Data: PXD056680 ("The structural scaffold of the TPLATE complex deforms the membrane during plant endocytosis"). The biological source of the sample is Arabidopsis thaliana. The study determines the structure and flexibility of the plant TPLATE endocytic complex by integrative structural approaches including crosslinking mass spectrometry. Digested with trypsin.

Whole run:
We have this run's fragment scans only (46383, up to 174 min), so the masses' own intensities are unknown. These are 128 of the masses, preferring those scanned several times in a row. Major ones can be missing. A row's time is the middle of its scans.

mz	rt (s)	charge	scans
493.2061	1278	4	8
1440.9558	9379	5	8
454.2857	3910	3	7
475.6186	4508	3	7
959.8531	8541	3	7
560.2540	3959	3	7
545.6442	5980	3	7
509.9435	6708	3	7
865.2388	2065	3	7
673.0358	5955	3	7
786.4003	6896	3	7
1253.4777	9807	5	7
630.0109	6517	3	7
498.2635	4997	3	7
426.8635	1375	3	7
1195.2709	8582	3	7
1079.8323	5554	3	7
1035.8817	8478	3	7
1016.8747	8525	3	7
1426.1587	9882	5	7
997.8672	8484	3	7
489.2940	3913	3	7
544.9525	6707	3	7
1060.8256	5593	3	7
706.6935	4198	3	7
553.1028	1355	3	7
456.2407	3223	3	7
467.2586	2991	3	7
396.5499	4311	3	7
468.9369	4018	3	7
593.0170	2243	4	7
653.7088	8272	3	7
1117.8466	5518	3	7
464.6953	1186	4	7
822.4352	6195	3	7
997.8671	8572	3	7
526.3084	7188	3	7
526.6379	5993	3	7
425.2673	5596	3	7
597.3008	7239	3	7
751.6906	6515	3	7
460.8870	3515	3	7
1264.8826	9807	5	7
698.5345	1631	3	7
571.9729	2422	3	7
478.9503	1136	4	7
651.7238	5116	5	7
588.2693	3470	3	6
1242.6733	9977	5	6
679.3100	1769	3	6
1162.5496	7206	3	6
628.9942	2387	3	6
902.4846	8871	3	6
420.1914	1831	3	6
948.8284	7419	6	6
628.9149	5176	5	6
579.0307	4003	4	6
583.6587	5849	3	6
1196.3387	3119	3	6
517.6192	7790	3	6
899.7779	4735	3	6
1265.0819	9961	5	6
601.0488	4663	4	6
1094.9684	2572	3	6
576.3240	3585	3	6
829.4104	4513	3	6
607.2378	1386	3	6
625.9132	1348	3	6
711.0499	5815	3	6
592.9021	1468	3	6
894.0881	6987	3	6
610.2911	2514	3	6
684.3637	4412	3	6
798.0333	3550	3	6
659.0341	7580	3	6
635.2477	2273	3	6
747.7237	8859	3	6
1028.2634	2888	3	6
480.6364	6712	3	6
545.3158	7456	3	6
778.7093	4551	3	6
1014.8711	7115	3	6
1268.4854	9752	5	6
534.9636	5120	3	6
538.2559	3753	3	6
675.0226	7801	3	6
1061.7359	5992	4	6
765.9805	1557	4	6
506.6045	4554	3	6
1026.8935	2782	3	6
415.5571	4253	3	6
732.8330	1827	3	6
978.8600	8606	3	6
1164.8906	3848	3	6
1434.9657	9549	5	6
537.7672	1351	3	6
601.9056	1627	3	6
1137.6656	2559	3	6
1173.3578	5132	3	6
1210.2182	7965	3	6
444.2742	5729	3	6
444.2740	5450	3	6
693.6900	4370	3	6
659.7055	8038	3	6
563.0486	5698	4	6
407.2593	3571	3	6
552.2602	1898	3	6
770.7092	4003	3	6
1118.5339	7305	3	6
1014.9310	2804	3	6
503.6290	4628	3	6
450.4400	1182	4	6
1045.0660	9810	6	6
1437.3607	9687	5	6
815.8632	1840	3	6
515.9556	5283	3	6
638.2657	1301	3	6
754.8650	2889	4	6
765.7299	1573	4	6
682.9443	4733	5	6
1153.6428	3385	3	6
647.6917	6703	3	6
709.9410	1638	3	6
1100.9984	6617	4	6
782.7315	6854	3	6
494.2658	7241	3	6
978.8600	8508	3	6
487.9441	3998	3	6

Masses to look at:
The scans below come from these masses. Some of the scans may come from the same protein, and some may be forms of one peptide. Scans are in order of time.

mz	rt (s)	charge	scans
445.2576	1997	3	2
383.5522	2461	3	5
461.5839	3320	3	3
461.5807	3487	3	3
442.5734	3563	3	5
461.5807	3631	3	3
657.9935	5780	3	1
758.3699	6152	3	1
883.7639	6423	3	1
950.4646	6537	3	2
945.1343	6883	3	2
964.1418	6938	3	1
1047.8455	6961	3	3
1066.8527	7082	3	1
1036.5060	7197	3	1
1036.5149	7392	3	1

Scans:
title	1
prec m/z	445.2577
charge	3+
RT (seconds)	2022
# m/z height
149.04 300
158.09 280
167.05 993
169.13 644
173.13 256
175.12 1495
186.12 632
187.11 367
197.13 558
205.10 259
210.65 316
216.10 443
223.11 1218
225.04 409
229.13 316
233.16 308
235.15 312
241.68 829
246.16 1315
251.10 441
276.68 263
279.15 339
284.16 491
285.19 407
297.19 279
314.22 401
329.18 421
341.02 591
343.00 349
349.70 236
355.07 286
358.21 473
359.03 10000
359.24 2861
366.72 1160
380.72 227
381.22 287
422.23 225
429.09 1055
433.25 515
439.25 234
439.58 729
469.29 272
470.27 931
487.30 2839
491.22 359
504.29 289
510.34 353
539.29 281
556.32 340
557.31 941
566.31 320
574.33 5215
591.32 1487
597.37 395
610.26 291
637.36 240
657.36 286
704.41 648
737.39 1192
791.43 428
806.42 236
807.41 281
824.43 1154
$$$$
ID: [+57.0215]-KKPVSYSQLAR 80%; or K[+57.0215]KPVSYSQLAR 10%
Fragment matches for the leading candidate:
y5	574.33
y3	359.24
y4	487.30
y1	175.12
y2	246.16
internal SY-CO	223.11
y6	737.39
y7	824.43
y5-NH3	557.31
y4-NH3	470.27
p-NH3^3	439.58
internal PV-CO	169.13
b1	186.12
internal PV	197.13
internal PVS	284.16
internal SQ	216.10
internal SY	251.10
internal SQL	329.18
b2	314.22
b5	597.37
internal VS	187.11
b4	510.34
y5-H2O	556.32
y5-NH3^2	279.15
y10-NH3^2	566.31
y2-NH3	229.13
y1-NH3	158.09
b2-NH3	297.19
y4-H2O	469.29
y7-H2O	806.42
p-H2O^3	439.25
b6^2	380.72

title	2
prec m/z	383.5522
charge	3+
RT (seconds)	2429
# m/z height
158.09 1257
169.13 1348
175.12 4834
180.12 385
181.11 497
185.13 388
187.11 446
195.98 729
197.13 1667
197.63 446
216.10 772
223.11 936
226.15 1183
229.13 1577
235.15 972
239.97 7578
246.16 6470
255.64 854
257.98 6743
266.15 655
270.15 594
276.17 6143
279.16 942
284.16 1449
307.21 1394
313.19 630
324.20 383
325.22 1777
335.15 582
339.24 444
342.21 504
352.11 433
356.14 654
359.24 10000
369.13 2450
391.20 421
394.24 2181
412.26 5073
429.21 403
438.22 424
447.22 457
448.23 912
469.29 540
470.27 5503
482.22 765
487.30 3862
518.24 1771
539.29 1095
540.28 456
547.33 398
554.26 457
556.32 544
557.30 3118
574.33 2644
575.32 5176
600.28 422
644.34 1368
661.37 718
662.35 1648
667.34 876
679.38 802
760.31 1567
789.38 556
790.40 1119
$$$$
ID: KPVSYSQLAR 99%
Fragment matches:
y3	359.24
y2	246.16
y4-NH3	470.27
b5	575.32
b4	412.26
y1	175.12
y4	487.30
b5-H2O	557.30
y5	574.33
b4-H2O	394.24
b3	325.22
internal PV	197.13
b6	662.35
y2-NH3	229.13
internal PVS	284.16
b3-H2O	307.21
b6-H2O	644.34
internal PV-CO	169.13
y1-NH3	158.09
b2	226.15
b7	790.40
b5-H2O^2	279.16
internal SQ	216.10
internal PVS-H2O	266.15
internal QLA	313.19
y5-H2O	556.32
y4-H2O	469.29
y3-NH3	342.21
internal PVSY	447.22
b4-H2O^2	197.63
internal VS	187.11
a5	547.33
internal LA	185.13
y3^2	180.12

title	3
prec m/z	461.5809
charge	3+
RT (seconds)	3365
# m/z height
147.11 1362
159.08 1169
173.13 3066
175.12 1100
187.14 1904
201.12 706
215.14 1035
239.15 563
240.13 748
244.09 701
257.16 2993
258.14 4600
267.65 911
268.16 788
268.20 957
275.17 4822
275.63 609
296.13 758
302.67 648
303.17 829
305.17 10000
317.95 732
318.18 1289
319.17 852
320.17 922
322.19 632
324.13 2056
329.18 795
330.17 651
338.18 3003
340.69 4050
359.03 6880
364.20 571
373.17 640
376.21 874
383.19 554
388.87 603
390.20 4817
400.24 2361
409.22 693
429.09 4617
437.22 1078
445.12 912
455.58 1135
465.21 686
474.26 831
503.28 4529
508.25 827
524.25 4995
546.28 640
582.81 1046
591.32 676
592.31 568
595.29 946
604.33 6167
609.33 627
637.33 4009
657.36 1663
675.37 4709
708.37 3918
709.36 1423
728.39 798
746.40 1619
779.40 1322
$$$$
ID: SIHE[+57.0215]LAATLDQK 70%; or other 30%
Fragment matches:
y5	604.33
b4	524.25
y2	275.17
y3	390.20
y6	675.37
y2-NH3	258.14
y4	503.28
b5	637.33
b6	708.37
a2	173.13
b3	338.18
y2-H2O	257.16
internal HE[+57.0215]	324.13
internal TL-CO	187.14
y6-H2O	657.36
y7	746.40
y1	147.11
b7	779.40
p-H2O^3	455.58
internal IHE[+57.0215]	437.22
y10-H2O^2	582.81
internal TL	215.14
b3-H2O	320.17
b5^2	319.17
internal HE[+57.0215]LA	508.25
y7-H2O	728.39
y6-H2O^2	329.18
internal HE[+57.0215]-CO	296.13
b2	201.12
internal DQ	244.09
internal TLD	330.17
y5^2	302.67
y3-NH3	373.17
a5	609.33

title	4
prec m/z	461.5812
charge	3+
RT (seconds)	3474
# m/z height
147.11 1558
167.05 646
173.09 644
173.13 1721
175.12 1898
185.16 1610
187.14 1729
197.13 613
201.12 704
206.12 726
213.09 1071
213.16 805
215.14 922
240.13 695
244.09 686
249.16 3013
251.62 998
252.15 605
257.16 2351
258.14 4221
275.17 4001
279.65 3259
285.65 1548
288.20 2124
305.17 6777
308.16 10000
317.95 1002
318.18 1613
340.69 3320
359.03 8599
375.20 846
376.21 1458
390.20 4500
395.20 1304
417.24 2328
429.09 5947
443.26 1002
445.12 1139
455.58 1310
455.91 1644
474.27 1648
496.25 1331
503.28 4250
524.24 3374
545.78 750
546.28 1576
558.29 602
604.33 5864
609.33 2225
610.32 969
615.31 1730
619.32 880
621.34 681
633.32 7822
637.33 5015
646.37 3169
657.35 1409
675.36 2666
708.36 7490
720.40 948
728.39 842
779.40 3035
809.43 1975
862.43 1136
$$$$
ID: SIH[+57.0215]ELAATLDQK 70%; or other 30%
Fragment matches:
b6	708.36
y5	604.33
b5	637.33
y3	390.20
y4	503.28
y2-NH3	258.14
y2	275.17
b4	524.24
b7	779.40
y6	675.36
y2-H2O	257.16
a5	609.33
a2	173.13
p-NH3^3	455.91
y1	147.11
y6-H2O	657.35
a4	496.25
p-H2O^3	455.58
b3	395.20
b8-H2O	862.43
b5-H2O	619.32
y7-H2O	728.39
b10-H2O^2	545.78
b2	201.12
y4^2	252.15

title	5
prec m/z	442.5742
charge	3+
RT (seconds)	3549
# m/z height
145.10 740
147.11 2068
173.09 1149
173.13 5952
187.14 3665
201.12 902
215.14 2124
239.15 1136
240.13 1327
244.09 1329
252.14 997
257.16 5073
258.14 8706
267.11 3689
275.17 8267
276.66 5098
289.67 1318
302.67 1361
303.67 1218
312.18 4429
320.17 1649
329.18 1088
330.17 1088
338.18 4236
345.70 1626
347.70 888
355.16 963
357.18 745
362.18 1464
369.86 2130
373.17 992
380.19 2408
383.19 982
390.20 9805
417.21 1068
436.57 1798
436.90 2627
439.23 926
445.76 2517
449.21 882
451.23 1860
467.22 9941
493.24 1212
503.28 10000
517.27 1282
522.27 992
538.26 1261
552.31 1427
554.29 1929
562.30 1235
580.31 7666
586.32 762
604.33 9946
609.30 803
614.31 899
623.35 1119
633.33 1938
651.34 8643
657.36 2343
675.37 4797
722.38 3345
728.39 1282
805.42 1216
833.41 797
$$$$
ID: SIHELAATLDQK 99%
Fragment matches:
y4	503.28
y5	604.33
b4	467.22
y3	390.20
y2-NH3	258.14
b6	651.34
y2	275.17
b5	580.31
a2	173.13
y2-H2O	257.16
y6	675.37
b3	338.18
internal HE	267.11
internal TL-CO	187.14
b7	722.38
p-H2O^3 13C	436.90
internal IHE	380.19
y6-H2O	657.36
internal TL	215.14
y1	147.11
b6-H2O	633.33
y10-H2O^2	554.29
internal HELA	451.23
p-H2O^3	436.57
b3-H2O	320.17
internal IHE-H2O	362.18
a5	552.31
y5^2	302.67
internal DQ	244.09
b10-H2O^2	517.27
y7-H2O	728.39
b5-H2O	562.30
b8-H2O	805.42
internal AT	173.09
a6	623.35
internal TLD	330.17
y6-H2O^2	329.18
y4^2	252.14
y3-NH3	373.17
a4	439.23
b2	201.12
b4-H2O	449.21
y5-H2O	586.32
internal LDQ	357.18
internal AT-CO	145.10

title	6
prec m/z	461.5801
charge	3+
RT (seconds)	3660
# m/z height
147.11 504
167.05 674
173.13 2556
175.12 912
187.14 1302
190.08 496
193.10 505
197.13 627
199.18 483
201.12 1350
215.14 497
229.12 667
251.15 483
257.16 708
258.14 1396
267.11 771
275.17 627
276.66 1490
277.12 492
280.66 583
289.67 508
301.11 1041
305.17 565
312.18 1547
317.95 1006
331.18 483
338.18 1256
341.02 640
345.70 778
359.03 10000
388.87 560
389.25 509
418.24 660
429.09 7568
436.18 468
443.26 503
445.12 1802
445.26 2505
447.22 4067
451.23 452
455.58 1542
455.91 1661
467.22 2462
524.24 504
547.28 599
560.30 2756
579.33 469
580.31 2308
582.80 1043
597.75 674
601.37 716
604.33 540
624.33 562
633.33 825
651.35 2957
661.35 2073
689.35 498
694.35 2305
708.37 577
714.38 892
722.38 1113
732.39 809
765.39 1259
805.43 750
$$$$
Relative to scan 5, the neutral mass is about 57.02 Da heavier. Shared peaks include scan 5's b2, b3, b4, b5, b6, b7, y1 and y2. Shifted by that mass, divided by the ion's charge: scan 5's y3 to 447.22, y4 to 560.30, y4^2 to 280.66, y5 to 661.35, y5^2 to 331.18.
ID: SIHELAATLD[+57.0215]QK 90%
Fragment matches:
y3	447.22
b6	651.35
y4	560.30
a2	173.13
b4	467.22
b5	580.31
y5	661.35
p-H2O^3 13C	455.91
p-H2O^3	455.58
y2-NH3	258.14
b2	201.12
internal TL-CO	187.14
b3	338.18
b7	722.38
y10-H2O^2	582.80
internal D[+57.0215]Q	301.11
y6-H2O	714.38
b6-H2O	633.33
y6	732.39
internal HE	267.11
b8-H2O	805.43
y2-H2O	257.16
internal TL-H2O	197.13
y2	275.17
y4^2	280.66
y1	147.11
internal TL	215.14
internal IH	251.15
y5^2	331.18
internal HELA	451.23

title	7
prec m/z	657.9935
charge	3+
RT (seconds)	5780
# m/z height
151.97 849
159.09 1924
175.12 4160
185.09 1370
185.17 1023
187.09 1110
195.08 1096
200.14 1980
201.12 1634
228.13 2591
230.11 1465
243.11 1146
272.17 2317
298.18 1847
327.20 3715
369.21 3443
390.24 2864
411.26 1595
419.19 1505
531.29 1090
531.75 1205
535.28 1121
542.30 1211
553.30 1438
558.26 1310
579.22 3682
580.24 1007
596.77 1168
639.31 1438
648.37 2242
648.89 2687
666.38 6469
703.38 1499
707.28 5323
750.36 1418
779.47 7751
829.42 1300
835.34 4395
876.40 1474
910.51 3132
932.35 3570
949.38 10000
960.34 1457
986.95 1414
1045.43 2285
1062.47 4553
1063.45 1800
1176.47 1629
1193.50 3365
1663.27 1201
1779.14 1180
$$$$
ID: PSLAPSLLMLNQQC[+57.0215]EDR 99%
Fragment matches:
y7	949.38
b8	779.47
b7	666.38
y5	707.28
y8	1062.47
y6	835.34
y1	175.12
y4	579.22
y7-NH3	932.35
b4	369.21
y9	1193.50
b9	910.51
internal LN	228.13
y8-NH3	1045.43
b7-H2O	648.37
internal LN-CO	200.14
b3	298.18
internal SL	201.12
y9-NH3	1176.47
internal PSLL	411.26
y3	419.19
b6	553.30
b2	185.09
internal PSLLM	542.30
internal NQ	243.11
b6-H2O	535.28

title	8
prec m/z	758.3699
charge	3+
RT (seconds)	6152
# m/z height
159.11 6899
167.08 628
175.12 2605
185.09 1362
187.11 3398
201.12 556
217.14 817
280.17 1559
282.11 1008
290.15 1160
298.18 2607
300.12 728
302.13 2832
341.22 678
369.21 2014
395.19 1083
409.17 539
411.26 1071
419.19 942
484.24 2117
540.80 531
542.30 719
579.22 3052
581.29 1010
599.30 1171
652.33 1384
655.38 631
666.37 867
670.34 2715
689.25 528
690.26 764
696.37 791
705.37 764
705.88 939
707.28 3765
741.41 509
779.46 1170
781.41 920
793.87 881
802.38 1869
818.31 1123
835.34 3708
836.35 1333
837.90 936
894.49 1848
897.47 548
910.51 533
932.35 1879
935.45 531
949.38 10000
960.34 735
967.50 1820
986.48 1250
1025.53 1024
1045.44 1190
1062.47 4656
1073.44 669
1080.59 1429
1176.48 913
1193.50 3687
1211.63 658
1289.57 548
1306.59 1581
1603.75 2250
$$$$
Relative to scan 7, the neutral mass is about 301.13 Da heavier. The peaks in common include scan 7's y1, y3, y4, y5, y6, y7, y8 and y9. Shifted by that mass: scan 7's b3 to 599.30 (b6 here), b4 to 670.34 (b7 here), b7 to 967.50 (b10 here), b8 to 1080.59 (b11 here), b9 to 1211.63 (b12 here).
ID: SVDPSLAPSLLMLNQQC[+57.0215]EDR 99%
Fragment matches:
y7	949.38
a2	159.11
y8	1062.47
y5	707.28
y6	835.34
y9	1193.50
b2	187.11
y4	579.22
b3	302.13
b7	670.34
internal PSL	298.18
y1	175.12
y13	1603.75
internal PSLA	369.21
y7-NH3	932.35
y13^2	802.38
b10	967.50
y10	1306.59
internal PSL-H2O	280.17
b11	1080.59
b7-H2O	652.33
internal PS	185.09
y17^2	986.48
y8-NH3	1045.44
b6	599.30
y2	290.15
y6-NH3	818.31
internal PSLL	411.26
b6-H2O	581.29
internal DPS-H2O	282.11
y3	419.19
y14^2	837.90
y9-NH3	1176.48
y13-NH3^2	793.87
internal DPS	300.12
internal PSLLM	542.30
b12	1211.63
internal PSLLML	655.38
internal PS-H2O	167.08
internal SL	201.12
y10-NH3	1289.57
y6-H2O^2	409.17

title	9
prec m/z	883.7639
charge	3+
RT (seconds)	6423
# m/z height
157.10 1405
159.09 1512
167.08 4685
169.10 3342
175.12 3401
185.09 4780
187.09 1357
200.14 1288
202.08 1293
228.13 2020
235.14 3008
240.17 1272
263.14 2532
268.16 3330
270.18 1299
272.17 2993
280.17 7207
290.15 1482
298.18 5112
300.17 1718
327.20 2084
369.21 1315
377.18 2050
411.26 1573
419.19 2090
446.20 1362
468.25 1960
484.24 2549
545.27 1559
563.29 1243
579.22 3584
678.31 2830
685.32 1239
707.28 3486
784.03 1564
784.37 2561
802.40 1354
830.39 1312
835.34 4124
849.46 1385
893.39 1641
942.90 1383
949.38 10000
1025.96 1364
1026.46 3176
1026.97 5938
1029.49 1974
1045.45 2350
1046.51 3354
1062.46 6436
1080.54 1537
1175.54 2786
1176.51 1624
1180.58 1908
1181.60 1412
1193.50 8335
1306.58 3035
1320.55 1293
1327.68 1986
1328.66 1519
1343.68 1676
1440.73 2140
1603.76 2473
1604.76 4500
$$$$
Compared with scan 8, the neutral mass is about 376.18 Da heavier. Recurring here: that scan's y4, y5, y6, y7, y8, y9, y10 and y13. Moved by the same mass: that scan's b2 to 563.29 (b5 here), b3 to 678.31 (b6 here), b7 to 1046.51 (b10 here), b10 to 1343.68 (b13 here).
ID: VYNSVDPSLAPSLLMLNQQC[+57.0215]EDR 99%
Fragment matches:
y7	949.38
y9	1193.50
internal PSL-H2O	280.17
y8	1062.46
internal PSL	298.18
internal PS	185.09
internal PS-H2O	167.08
y13 13C	1604.76
y6	835.34
y4	579.22
y5	707.28
y1	175.12
b10	1046.51
internal AP	169.10
y10	1306.58
a2	235.14
b6	678.31
b2	263.14
y13	1603.76
y3	419.19
b3	377.18
internal LN	228.13
b10-NH3	1029.49
b13	1343.68
internal PSLL	411.26
b5-H2O	545.27
y2	290.15
internal PS-CO	157.10
b4-H2O	446.20
internal PSLA	369.21
internal NS	202.08
internal LN-CO	200.14
b5	563.29

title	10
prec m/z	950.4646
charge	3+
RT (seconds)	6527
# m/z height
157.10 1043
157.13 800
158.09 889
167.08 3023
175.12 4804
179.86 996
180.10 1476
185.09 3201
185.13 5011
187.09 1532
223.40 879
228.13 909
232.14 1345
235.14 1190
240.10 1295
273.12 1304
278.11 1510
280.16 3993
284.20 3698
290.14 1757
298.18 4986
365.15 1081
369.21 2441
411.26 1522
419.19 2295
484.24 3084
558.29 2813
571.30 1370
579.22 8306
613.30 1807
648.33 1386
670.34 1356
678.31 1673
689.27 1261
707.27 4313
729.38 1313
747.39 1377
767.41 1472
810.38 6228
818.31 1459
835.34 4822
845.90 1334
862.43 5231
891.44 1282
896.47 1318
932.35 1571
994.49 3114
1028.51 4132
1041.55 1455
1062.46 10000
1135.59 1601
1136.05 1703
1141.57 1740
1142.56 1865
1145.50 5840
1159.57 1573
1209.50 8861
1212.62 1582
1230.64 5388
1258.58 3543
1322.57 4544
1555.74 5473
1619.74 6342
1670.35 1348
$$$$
Against scan 9, the neutral mass is about 200.10 Da heavier. Recurring here: scan 9's y1, y2, y3, y4, y5, y6 and y8.
ID: LAVYNSVDPSLAPSLLM[+15.9949]LNQQC[+57.0215]EDR 99%
Fragment matches:
y8	1062.46
y9	1209.50
y4	579.22
y13	1619.74
y13^2	810.38
y9-CH4SO	1145.50
y13-CH4SO	1555.74
b12	1230.64
b8	862.43
b2	185.13
internal PSL	298.18
y6	835.34
y1	175.12
y10	1322.57
y5	707.27
b10-H2O	1028.51
internal PSL-H2O	280.16
b3	284.20
y10-CH4SO	1258.58
internal PS	185.09
y17^2	994.49
internal PS-H2O	167.08
internal PSLLM[+15.9949]	558.29
internal PSLA	369.21
y3	419.19
b11-NH3	1142.56
y2	290.14
b11-H2O	1141.57
y20-H2O^2	1136.05
b12-H2O	1212.62
y7-NH3	932.35
internal PSLL	411.26
internal YN	278.11
y6-NH3	818.31
b6	648.33
b7	747.39
y14^2	845.90
b7-H2O	729.38
y2-NH3	273.12
y5-H2O	689.27
internal YNS	365.15
internal PS-CO	157.10
internal LN	228.13
y1-NH3	158.09
a2	157.13

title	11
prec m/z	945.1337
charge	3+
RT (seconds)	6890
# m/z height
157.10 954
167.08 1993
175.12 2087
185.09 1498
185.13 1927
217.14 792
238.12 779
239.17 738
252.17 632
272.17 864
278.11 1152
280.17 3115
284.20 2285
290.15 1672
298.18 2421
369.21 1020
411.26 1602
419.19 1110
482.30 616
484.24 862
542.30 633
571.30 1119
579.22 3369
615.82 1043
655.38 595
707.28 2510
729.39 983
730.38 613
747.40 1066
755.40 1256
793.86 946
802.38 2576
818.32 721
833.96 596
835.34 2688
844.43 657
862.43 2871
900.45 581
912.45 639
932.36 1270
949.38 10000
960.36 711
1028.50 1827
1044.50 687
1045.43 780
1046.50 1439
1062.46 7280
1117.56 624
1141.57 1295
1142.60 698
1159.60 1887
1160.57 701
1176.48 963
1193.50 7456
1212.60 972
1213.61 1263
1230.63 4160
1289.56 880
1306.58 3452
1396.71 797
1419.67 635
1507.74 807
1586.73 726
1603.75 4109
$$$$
Compared with scan 10, the neutral mass is about 15.99 Da lighter. Shared peaks include scan 10's b12, y1, y2, y3, y4, y5, y6 and y8. Shifted by that mass, divided by the ion's charge: that scan's y9 to 1193.50, y10 to 1306.58, y13 to 1603.75, y13^2 to 802.38.
ID: LAVYNSVDPSLAPSLLMLNQQC[+57.0215]EDR 99%
Fragment matches:
y7	949.38
y9	1193.50
y8	1062.46
b12	1230.63
y13	1603.75
y10	1306.58
y4	579.22
internal PSL-H2O	280.17
b8	862.43
y6	835.34
y13^2	802.38
y5	707.28
internal PSL	298.18
b3	284.20
y1	175.12
internal PS-H2O	167.08
b2	185.13
b11	1159.60
b10-H2O	1028.50
y2	290.15
internal PSLL	411.26
internal PS	185.09
b10	1046.50
y7-NH3	932.36
b12-NH3	1213.61
internal YN	278.11
y3	419.19
b7	747.40
internal PSLA	369.21
b7-H2O	729.39
y9-NH3	1176.48
internal PS-CO	157.10
y13-NH3^2	793.86
y10-NH3	1289.56
b14-H2O	1396.71
y8-NH3	1045.43
y13-NH3	1586.73
b8-H2O	844.43
y11	1419.67
internal PSLLM	542.30
b7-NH3	730.38

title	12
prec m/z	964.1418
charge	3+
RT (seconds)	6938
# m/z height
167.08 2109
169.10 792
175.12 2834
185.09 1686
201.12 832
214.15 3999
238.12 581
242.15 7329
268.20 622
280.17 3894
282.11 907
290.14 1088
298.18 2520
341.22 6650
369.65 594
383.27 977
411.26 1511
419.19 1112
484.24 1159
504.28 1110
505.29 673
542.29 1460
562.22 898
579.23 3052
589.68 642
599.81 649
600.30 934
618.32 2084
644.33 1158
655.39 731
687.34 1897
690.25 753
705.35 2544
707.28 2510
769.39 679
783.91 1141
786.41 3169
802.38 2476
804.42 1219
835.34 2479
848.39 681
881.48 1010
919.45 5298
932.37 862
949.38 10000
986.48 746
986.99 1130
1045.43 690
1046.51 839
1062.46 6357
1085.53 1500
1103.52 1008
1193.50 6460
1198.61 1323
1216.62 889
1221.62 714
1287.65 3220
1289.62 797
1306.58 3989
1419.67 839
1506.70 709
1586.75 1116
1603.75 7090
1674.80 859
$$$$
Compared with scan 11, this peptide measures about 57.02 Da heavier. Shared peaks include scan 11's y6, y7, y8, y9, y10, y11, y13 and y13^2. Moved by the same mass: scan 11's b2 to 242.15, b3 to 341.22, b7 to 804.42, b8 to 919.45, b11 to 1216.62.
ID: [+57.0215]-LAVYNSVDPSLAPSLLMLNQQC[+57.0215]EDR 65%; or other 35%
Fragment matches:
y7	949.38
b2	242.15
y13	1603.75
b3	341.22
y9	1193.50
y8	1062.46
b8	919.45
a2	214.15
y10	1306.58
internal PSL-H2O	280.17
b12	1287.65
b7-H2O	786.41
y1	175.12
b6	705.35
internal PSL	298.18
y5	707.28
y6	835.34
y13^2	802.38
internal PS-H2O	167.08
b5	618.32
b6-H2O	687.34
internal PS	185.09
internal PSLL	411.26
b10-H2O	1085.53
b11-H2O	1198.61
b7	804.42
y17^2 13C	986.99
y3	419.19
b4	504.28
y2	290.14
b11	1216.62
y14	1674.80
y11	1419.67
internal SL	201.12
internal AP	169.10
y5-NH3	690.25
y17^2	986.48
internal PSLLML	655.39
y12	1506.70
y8-NH3	1045.43

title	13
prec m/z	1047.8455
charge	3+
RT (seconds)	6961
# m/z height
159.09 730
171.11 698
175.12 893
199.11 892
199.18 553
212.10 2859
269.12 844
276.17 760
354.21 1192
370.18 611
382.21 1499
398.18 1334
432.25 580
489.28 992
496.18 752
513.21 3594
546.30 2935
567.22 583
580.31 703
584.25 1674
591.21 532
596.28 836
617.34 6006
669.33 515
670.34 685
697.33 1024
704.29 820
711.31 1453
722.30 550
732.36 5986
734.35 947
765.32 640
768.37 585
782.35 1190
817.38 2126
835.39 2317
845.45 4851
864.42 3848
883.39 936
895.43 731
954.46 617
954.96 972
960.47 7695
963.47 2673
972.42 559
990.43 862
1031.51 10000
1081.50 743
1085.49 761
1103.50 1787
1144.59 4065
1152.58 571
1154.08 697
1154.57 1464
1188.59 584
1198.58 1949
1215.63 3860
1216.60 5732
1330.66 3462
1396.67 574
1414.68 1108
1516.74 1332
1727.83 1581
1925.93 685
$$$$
ID: ILSDTGM[+15.9949]TPGGGIPTPNWDALADIDAGGGVTR 99%
Fragment matches:
y11	1031.51
y10	960.47
y7	617.34
y8	732.36
y9	845.45
y12	1144.59
y13	1215.63
y17^2	864.42
internal PNWD	513.21
y14	1330.66
y6	546.30
internal PN	212.10
y19^2	963.47
b8	835.39
b8-H2O	817.38
b13-H2O	1198.58
b12	1103.50
internal PNWDA	584.25
y17	1727.83
internal PGGGI	382.21
y24^2 13C	1154.57
internal PTPNWD	711.31
internal PNW	398.18
y15	1516.74
b15	1414.68
internal PNWDAL	697.33
y5	489.28
y19-NH3^2	954.96
y1	175.12
internal TP	199.11
internal PGGG	269.12
internal PTPNW	596.28
b12-H2O	1085.49
y2	276.17
Imm-W	159.09
internal GI	171.11
y24^2	1154.08
y19	1925.93
b7-CH4SO	670.34
y19-H2O^2	954.46
y4	432.25
b15-H2O	1396.67
b13-CH4SO	1152.58
a2	199.18

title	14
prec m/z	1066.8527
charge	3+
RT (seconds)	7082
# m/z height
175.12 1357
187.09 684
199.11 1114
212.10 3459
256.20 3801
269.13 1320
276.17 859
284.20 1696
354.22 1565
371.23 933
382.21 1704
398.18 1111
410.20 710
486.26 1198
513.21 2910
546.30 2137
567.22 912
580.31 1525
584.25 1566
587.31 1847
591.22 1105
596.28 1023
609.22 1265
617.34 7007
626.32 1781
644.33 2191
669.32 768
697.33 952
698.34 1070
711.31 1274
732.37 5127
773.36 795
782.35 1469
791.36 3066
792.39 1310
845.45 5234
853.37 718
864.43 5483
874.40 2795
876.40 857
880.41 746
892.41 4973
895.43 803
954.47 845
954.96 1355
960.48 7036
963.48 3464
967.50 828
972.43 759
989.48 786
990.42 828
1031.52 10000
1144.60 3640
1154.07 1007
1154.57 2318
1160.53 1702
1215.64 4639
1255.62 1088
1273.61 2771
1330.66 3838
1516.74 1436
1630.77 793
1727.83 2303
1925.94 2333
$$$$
Compared with scan 13, the neutral mass is about 57.02 Da heavier. The peaks in common include that scan's y13, y14, y15, y17, y17^2, y19, y19^2 and y24^2. Moved by the same mass: scan 13's b8 to 892.41, b12 to 1160.53.
ID: [+57.0215]-ILSDTGM[+15.9949]TPGGGIPTPNWDALADIDAGGGVTR 70%; or other 30%
Fragment matches:
y11	1031.52
y10	960.48
y7	617.34
y17^2	864.43
y9	845.45
y8	732.37
b8	892.41
y13	1215.64
y14	1330.66
a2	256.20
y12	1144.60
y19^2	963.48
internal PN	212.10
b7	791.36
internal PNWD	513.21
b8-H2O	874.40
b13	1273.61
y19	1925.94
y24^2 13C	1154.57
y17	1727.83
b6	644.33
y6	546.30
b5	587.31
b6-H2O	626.32
internal PGGGI	382.21
b12	1160.53
b2	284.20
internal PNWDA	584.25
y15	1516.74
y1	175.12
y19-NH3^2	954.96
internal PGGG	269.13
internal PTPNWD	711.31
b4	486.26
internal TP	199.11
internal PNW	398.18
y24^2	1154.07
b3	371.23
y2	276.17
y19-H2O^2	954.47
b7-H2O	773.36
y16	1630.77
internal PTPN	410.20

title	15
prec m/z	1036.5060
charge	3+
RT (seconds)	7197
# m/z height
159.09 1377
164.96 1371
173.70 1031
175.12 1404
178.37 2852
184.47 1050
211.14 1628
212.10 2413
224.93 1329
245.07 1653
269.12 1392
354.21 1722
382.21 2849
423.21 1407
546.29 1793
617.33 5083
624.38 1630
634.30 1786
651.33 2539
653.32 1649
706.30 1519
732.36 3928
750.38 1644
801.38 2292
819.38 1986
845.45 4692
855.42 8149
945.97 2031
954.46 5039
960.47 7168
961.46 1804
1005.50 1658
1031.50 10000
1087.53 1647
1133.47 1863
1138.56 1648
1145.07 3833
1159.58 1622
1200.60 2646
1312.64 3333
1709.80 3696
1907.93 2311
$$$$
ID: ILSDTGMTPGGGIPTPNWD[-18.0106]ALADIDAGGGVTR 40%; or other 60%
Fragment matches:
y11	1031.50
y17^2	855.42
y10	960.47
y7	617.33
y19^2	954.46
y9	845.45
y8	732.36
y24^2	1145.07
y17	1709.80
y14	1312.64
internal PGGGI	382.21
b13	1200.60
internal PN	212.10
y19	1907.93
b8-H2O	801.38
y19-NH3^2	945.97
b8	819.38
y6	546.29
b12	1087.53
internal IP	211.14
y1	175.12
internal PGGG	269.12
Imm-W	159.09

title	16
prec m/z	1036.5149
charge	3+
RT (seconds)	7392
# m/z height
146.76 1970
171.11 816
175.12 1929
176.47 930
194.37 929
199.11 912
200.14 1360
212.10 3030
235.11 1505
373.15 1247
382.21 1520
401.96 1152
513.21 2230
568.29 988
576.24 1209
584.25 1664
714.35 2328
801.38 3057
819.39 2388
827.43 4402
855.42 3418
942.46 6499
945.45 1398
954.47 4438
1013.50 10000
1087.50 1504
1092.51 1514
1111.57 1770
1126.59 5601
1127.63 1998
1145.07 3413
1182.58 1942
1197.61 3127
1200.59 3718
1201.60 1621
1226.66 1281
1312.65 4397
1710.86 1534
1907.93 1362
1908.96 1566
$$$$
ID: ILSDTGMTPGGGIPTPNWDALADID[-18.0106]AGGGVTR 30%; or ILSDTGMTPGGGIPTPNWDALADIDAGGGVT[-18.0106]R 10%; or other 60%
Fragment matches for the leading candidate:
y11	1013.50
y10	942.46
y12	1126.59
y19^2	954.47
y9	827.43
y14	1312.65
b13	1200.59
y17^2	855.42
y24^2	1145.07
y13	1197.61
b8-H2O	801.38
internal PN	212.10
b8	819.39
y8	714.35
internal PNWD	513.21
b13-H2O	1182.58
y1	175.12
internal PNWDA	584.25
internal PGGGI	382.21
b12	1087.50
y19-H2O^2	945.45
y19	1907.93
internal WDA	373.15
internal TP	199.11
internal GI	171.11

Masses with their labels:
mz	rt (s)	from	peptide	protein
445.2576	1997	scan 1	[+57.0215]-KKPVSYSQLAR (site uncertain)	SH3 domain-containing protein (A0A178VS05)
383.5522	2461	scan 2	KPVSYSQLAR	SH3 domain-containing protein (A0A178VS05)
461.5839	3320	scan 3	SIHE[+57.0215]LAATLDQK (uncertain)	SH3 domain-containing protein (A0A178VS05), if the peptide is right
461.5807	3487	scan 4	SIH[+57.0215]ELAATLDQK (uncertain)	SH3 domain-containing protein (A0A178VS05), if the peptide is right
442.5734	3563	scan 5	SIHELAATLDQK	SH3 domain-containing protein (A0A178VS05)
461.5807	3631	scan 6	SIHELAATLD[+57.0215]QK	SH3 domain-containing protein (A0A178VS05)
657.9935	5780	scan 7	PSLAPSLLMLNQQC[+57.0215]EDR	SH3 domain-containing protein (A0A178VS05)
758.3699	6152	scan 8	SVDPSLAPSLLMLNQQC[+57.0215]EDR	SH3 domain-containing protein (A0A178VS05)
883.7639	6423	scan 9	VYNSVDPSLAPSLLMLNQQC[+57.0215]EDR	SH3 domain-containing protein (A0A178VS05)
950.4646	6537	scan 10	LAVYNSVDPSLAPSLLM[+15.9949]LNQQC[+57.0215]EDR	SH3 domain-containing protein (A0A178VS05)
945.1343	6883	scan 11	LAVYNSVDPSLAPSLLMLNQQC[+57.0215]EDR	SH3 domain-containing protein (A0A178VS05)
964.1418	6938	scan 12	[+57.0215]-LAVYNSVDPSLAPSLLMLNQQC[+57.0215]EDR (uncertain)	SH3 domain-containing protein (A0A178VS05), if the peptide is right
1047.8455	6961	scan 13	ILSDTGM[+15.9949]TPGGGIPTPNWDALADIDAGGGVTR	SH3 domain-containing protein (A0A178VS05)
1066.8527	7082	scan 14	[+57.0215]-ILSDTGM[+15.9949]TPGGGIPTPNWDALADIDAGGGVTR (uncertain)	SH3 domain-containing protein (A0A178VS05), if the peptide is right
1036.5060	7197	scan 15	ILSDTGMTPGGGIPTPNWD[-18.0106]ALADIDAGGGVTR (only a guess)	SH3 domain-containing protein (A0A178VS05), if the peptide is right
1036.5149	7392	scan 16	ILSDTGMTPGGGIPTPNWDALADID[-18.0106]AGGGVTR (only a guess)	SH3 domain-containing protein (A0A178VS05), if the peptide is right

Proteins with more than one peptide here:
- Scans 1, 2, 5, 6, 7, 8, 9, 10, 11 and 13: 8 peptides of SH3 domain-containing protein (AXX17_At2g06100, A0A178VS05). These scans cover residues 98-120, 134-158 and 171-202 of its 1196 residues. Scans 3, 4, 12, 14, 15 and 16 may belong here too.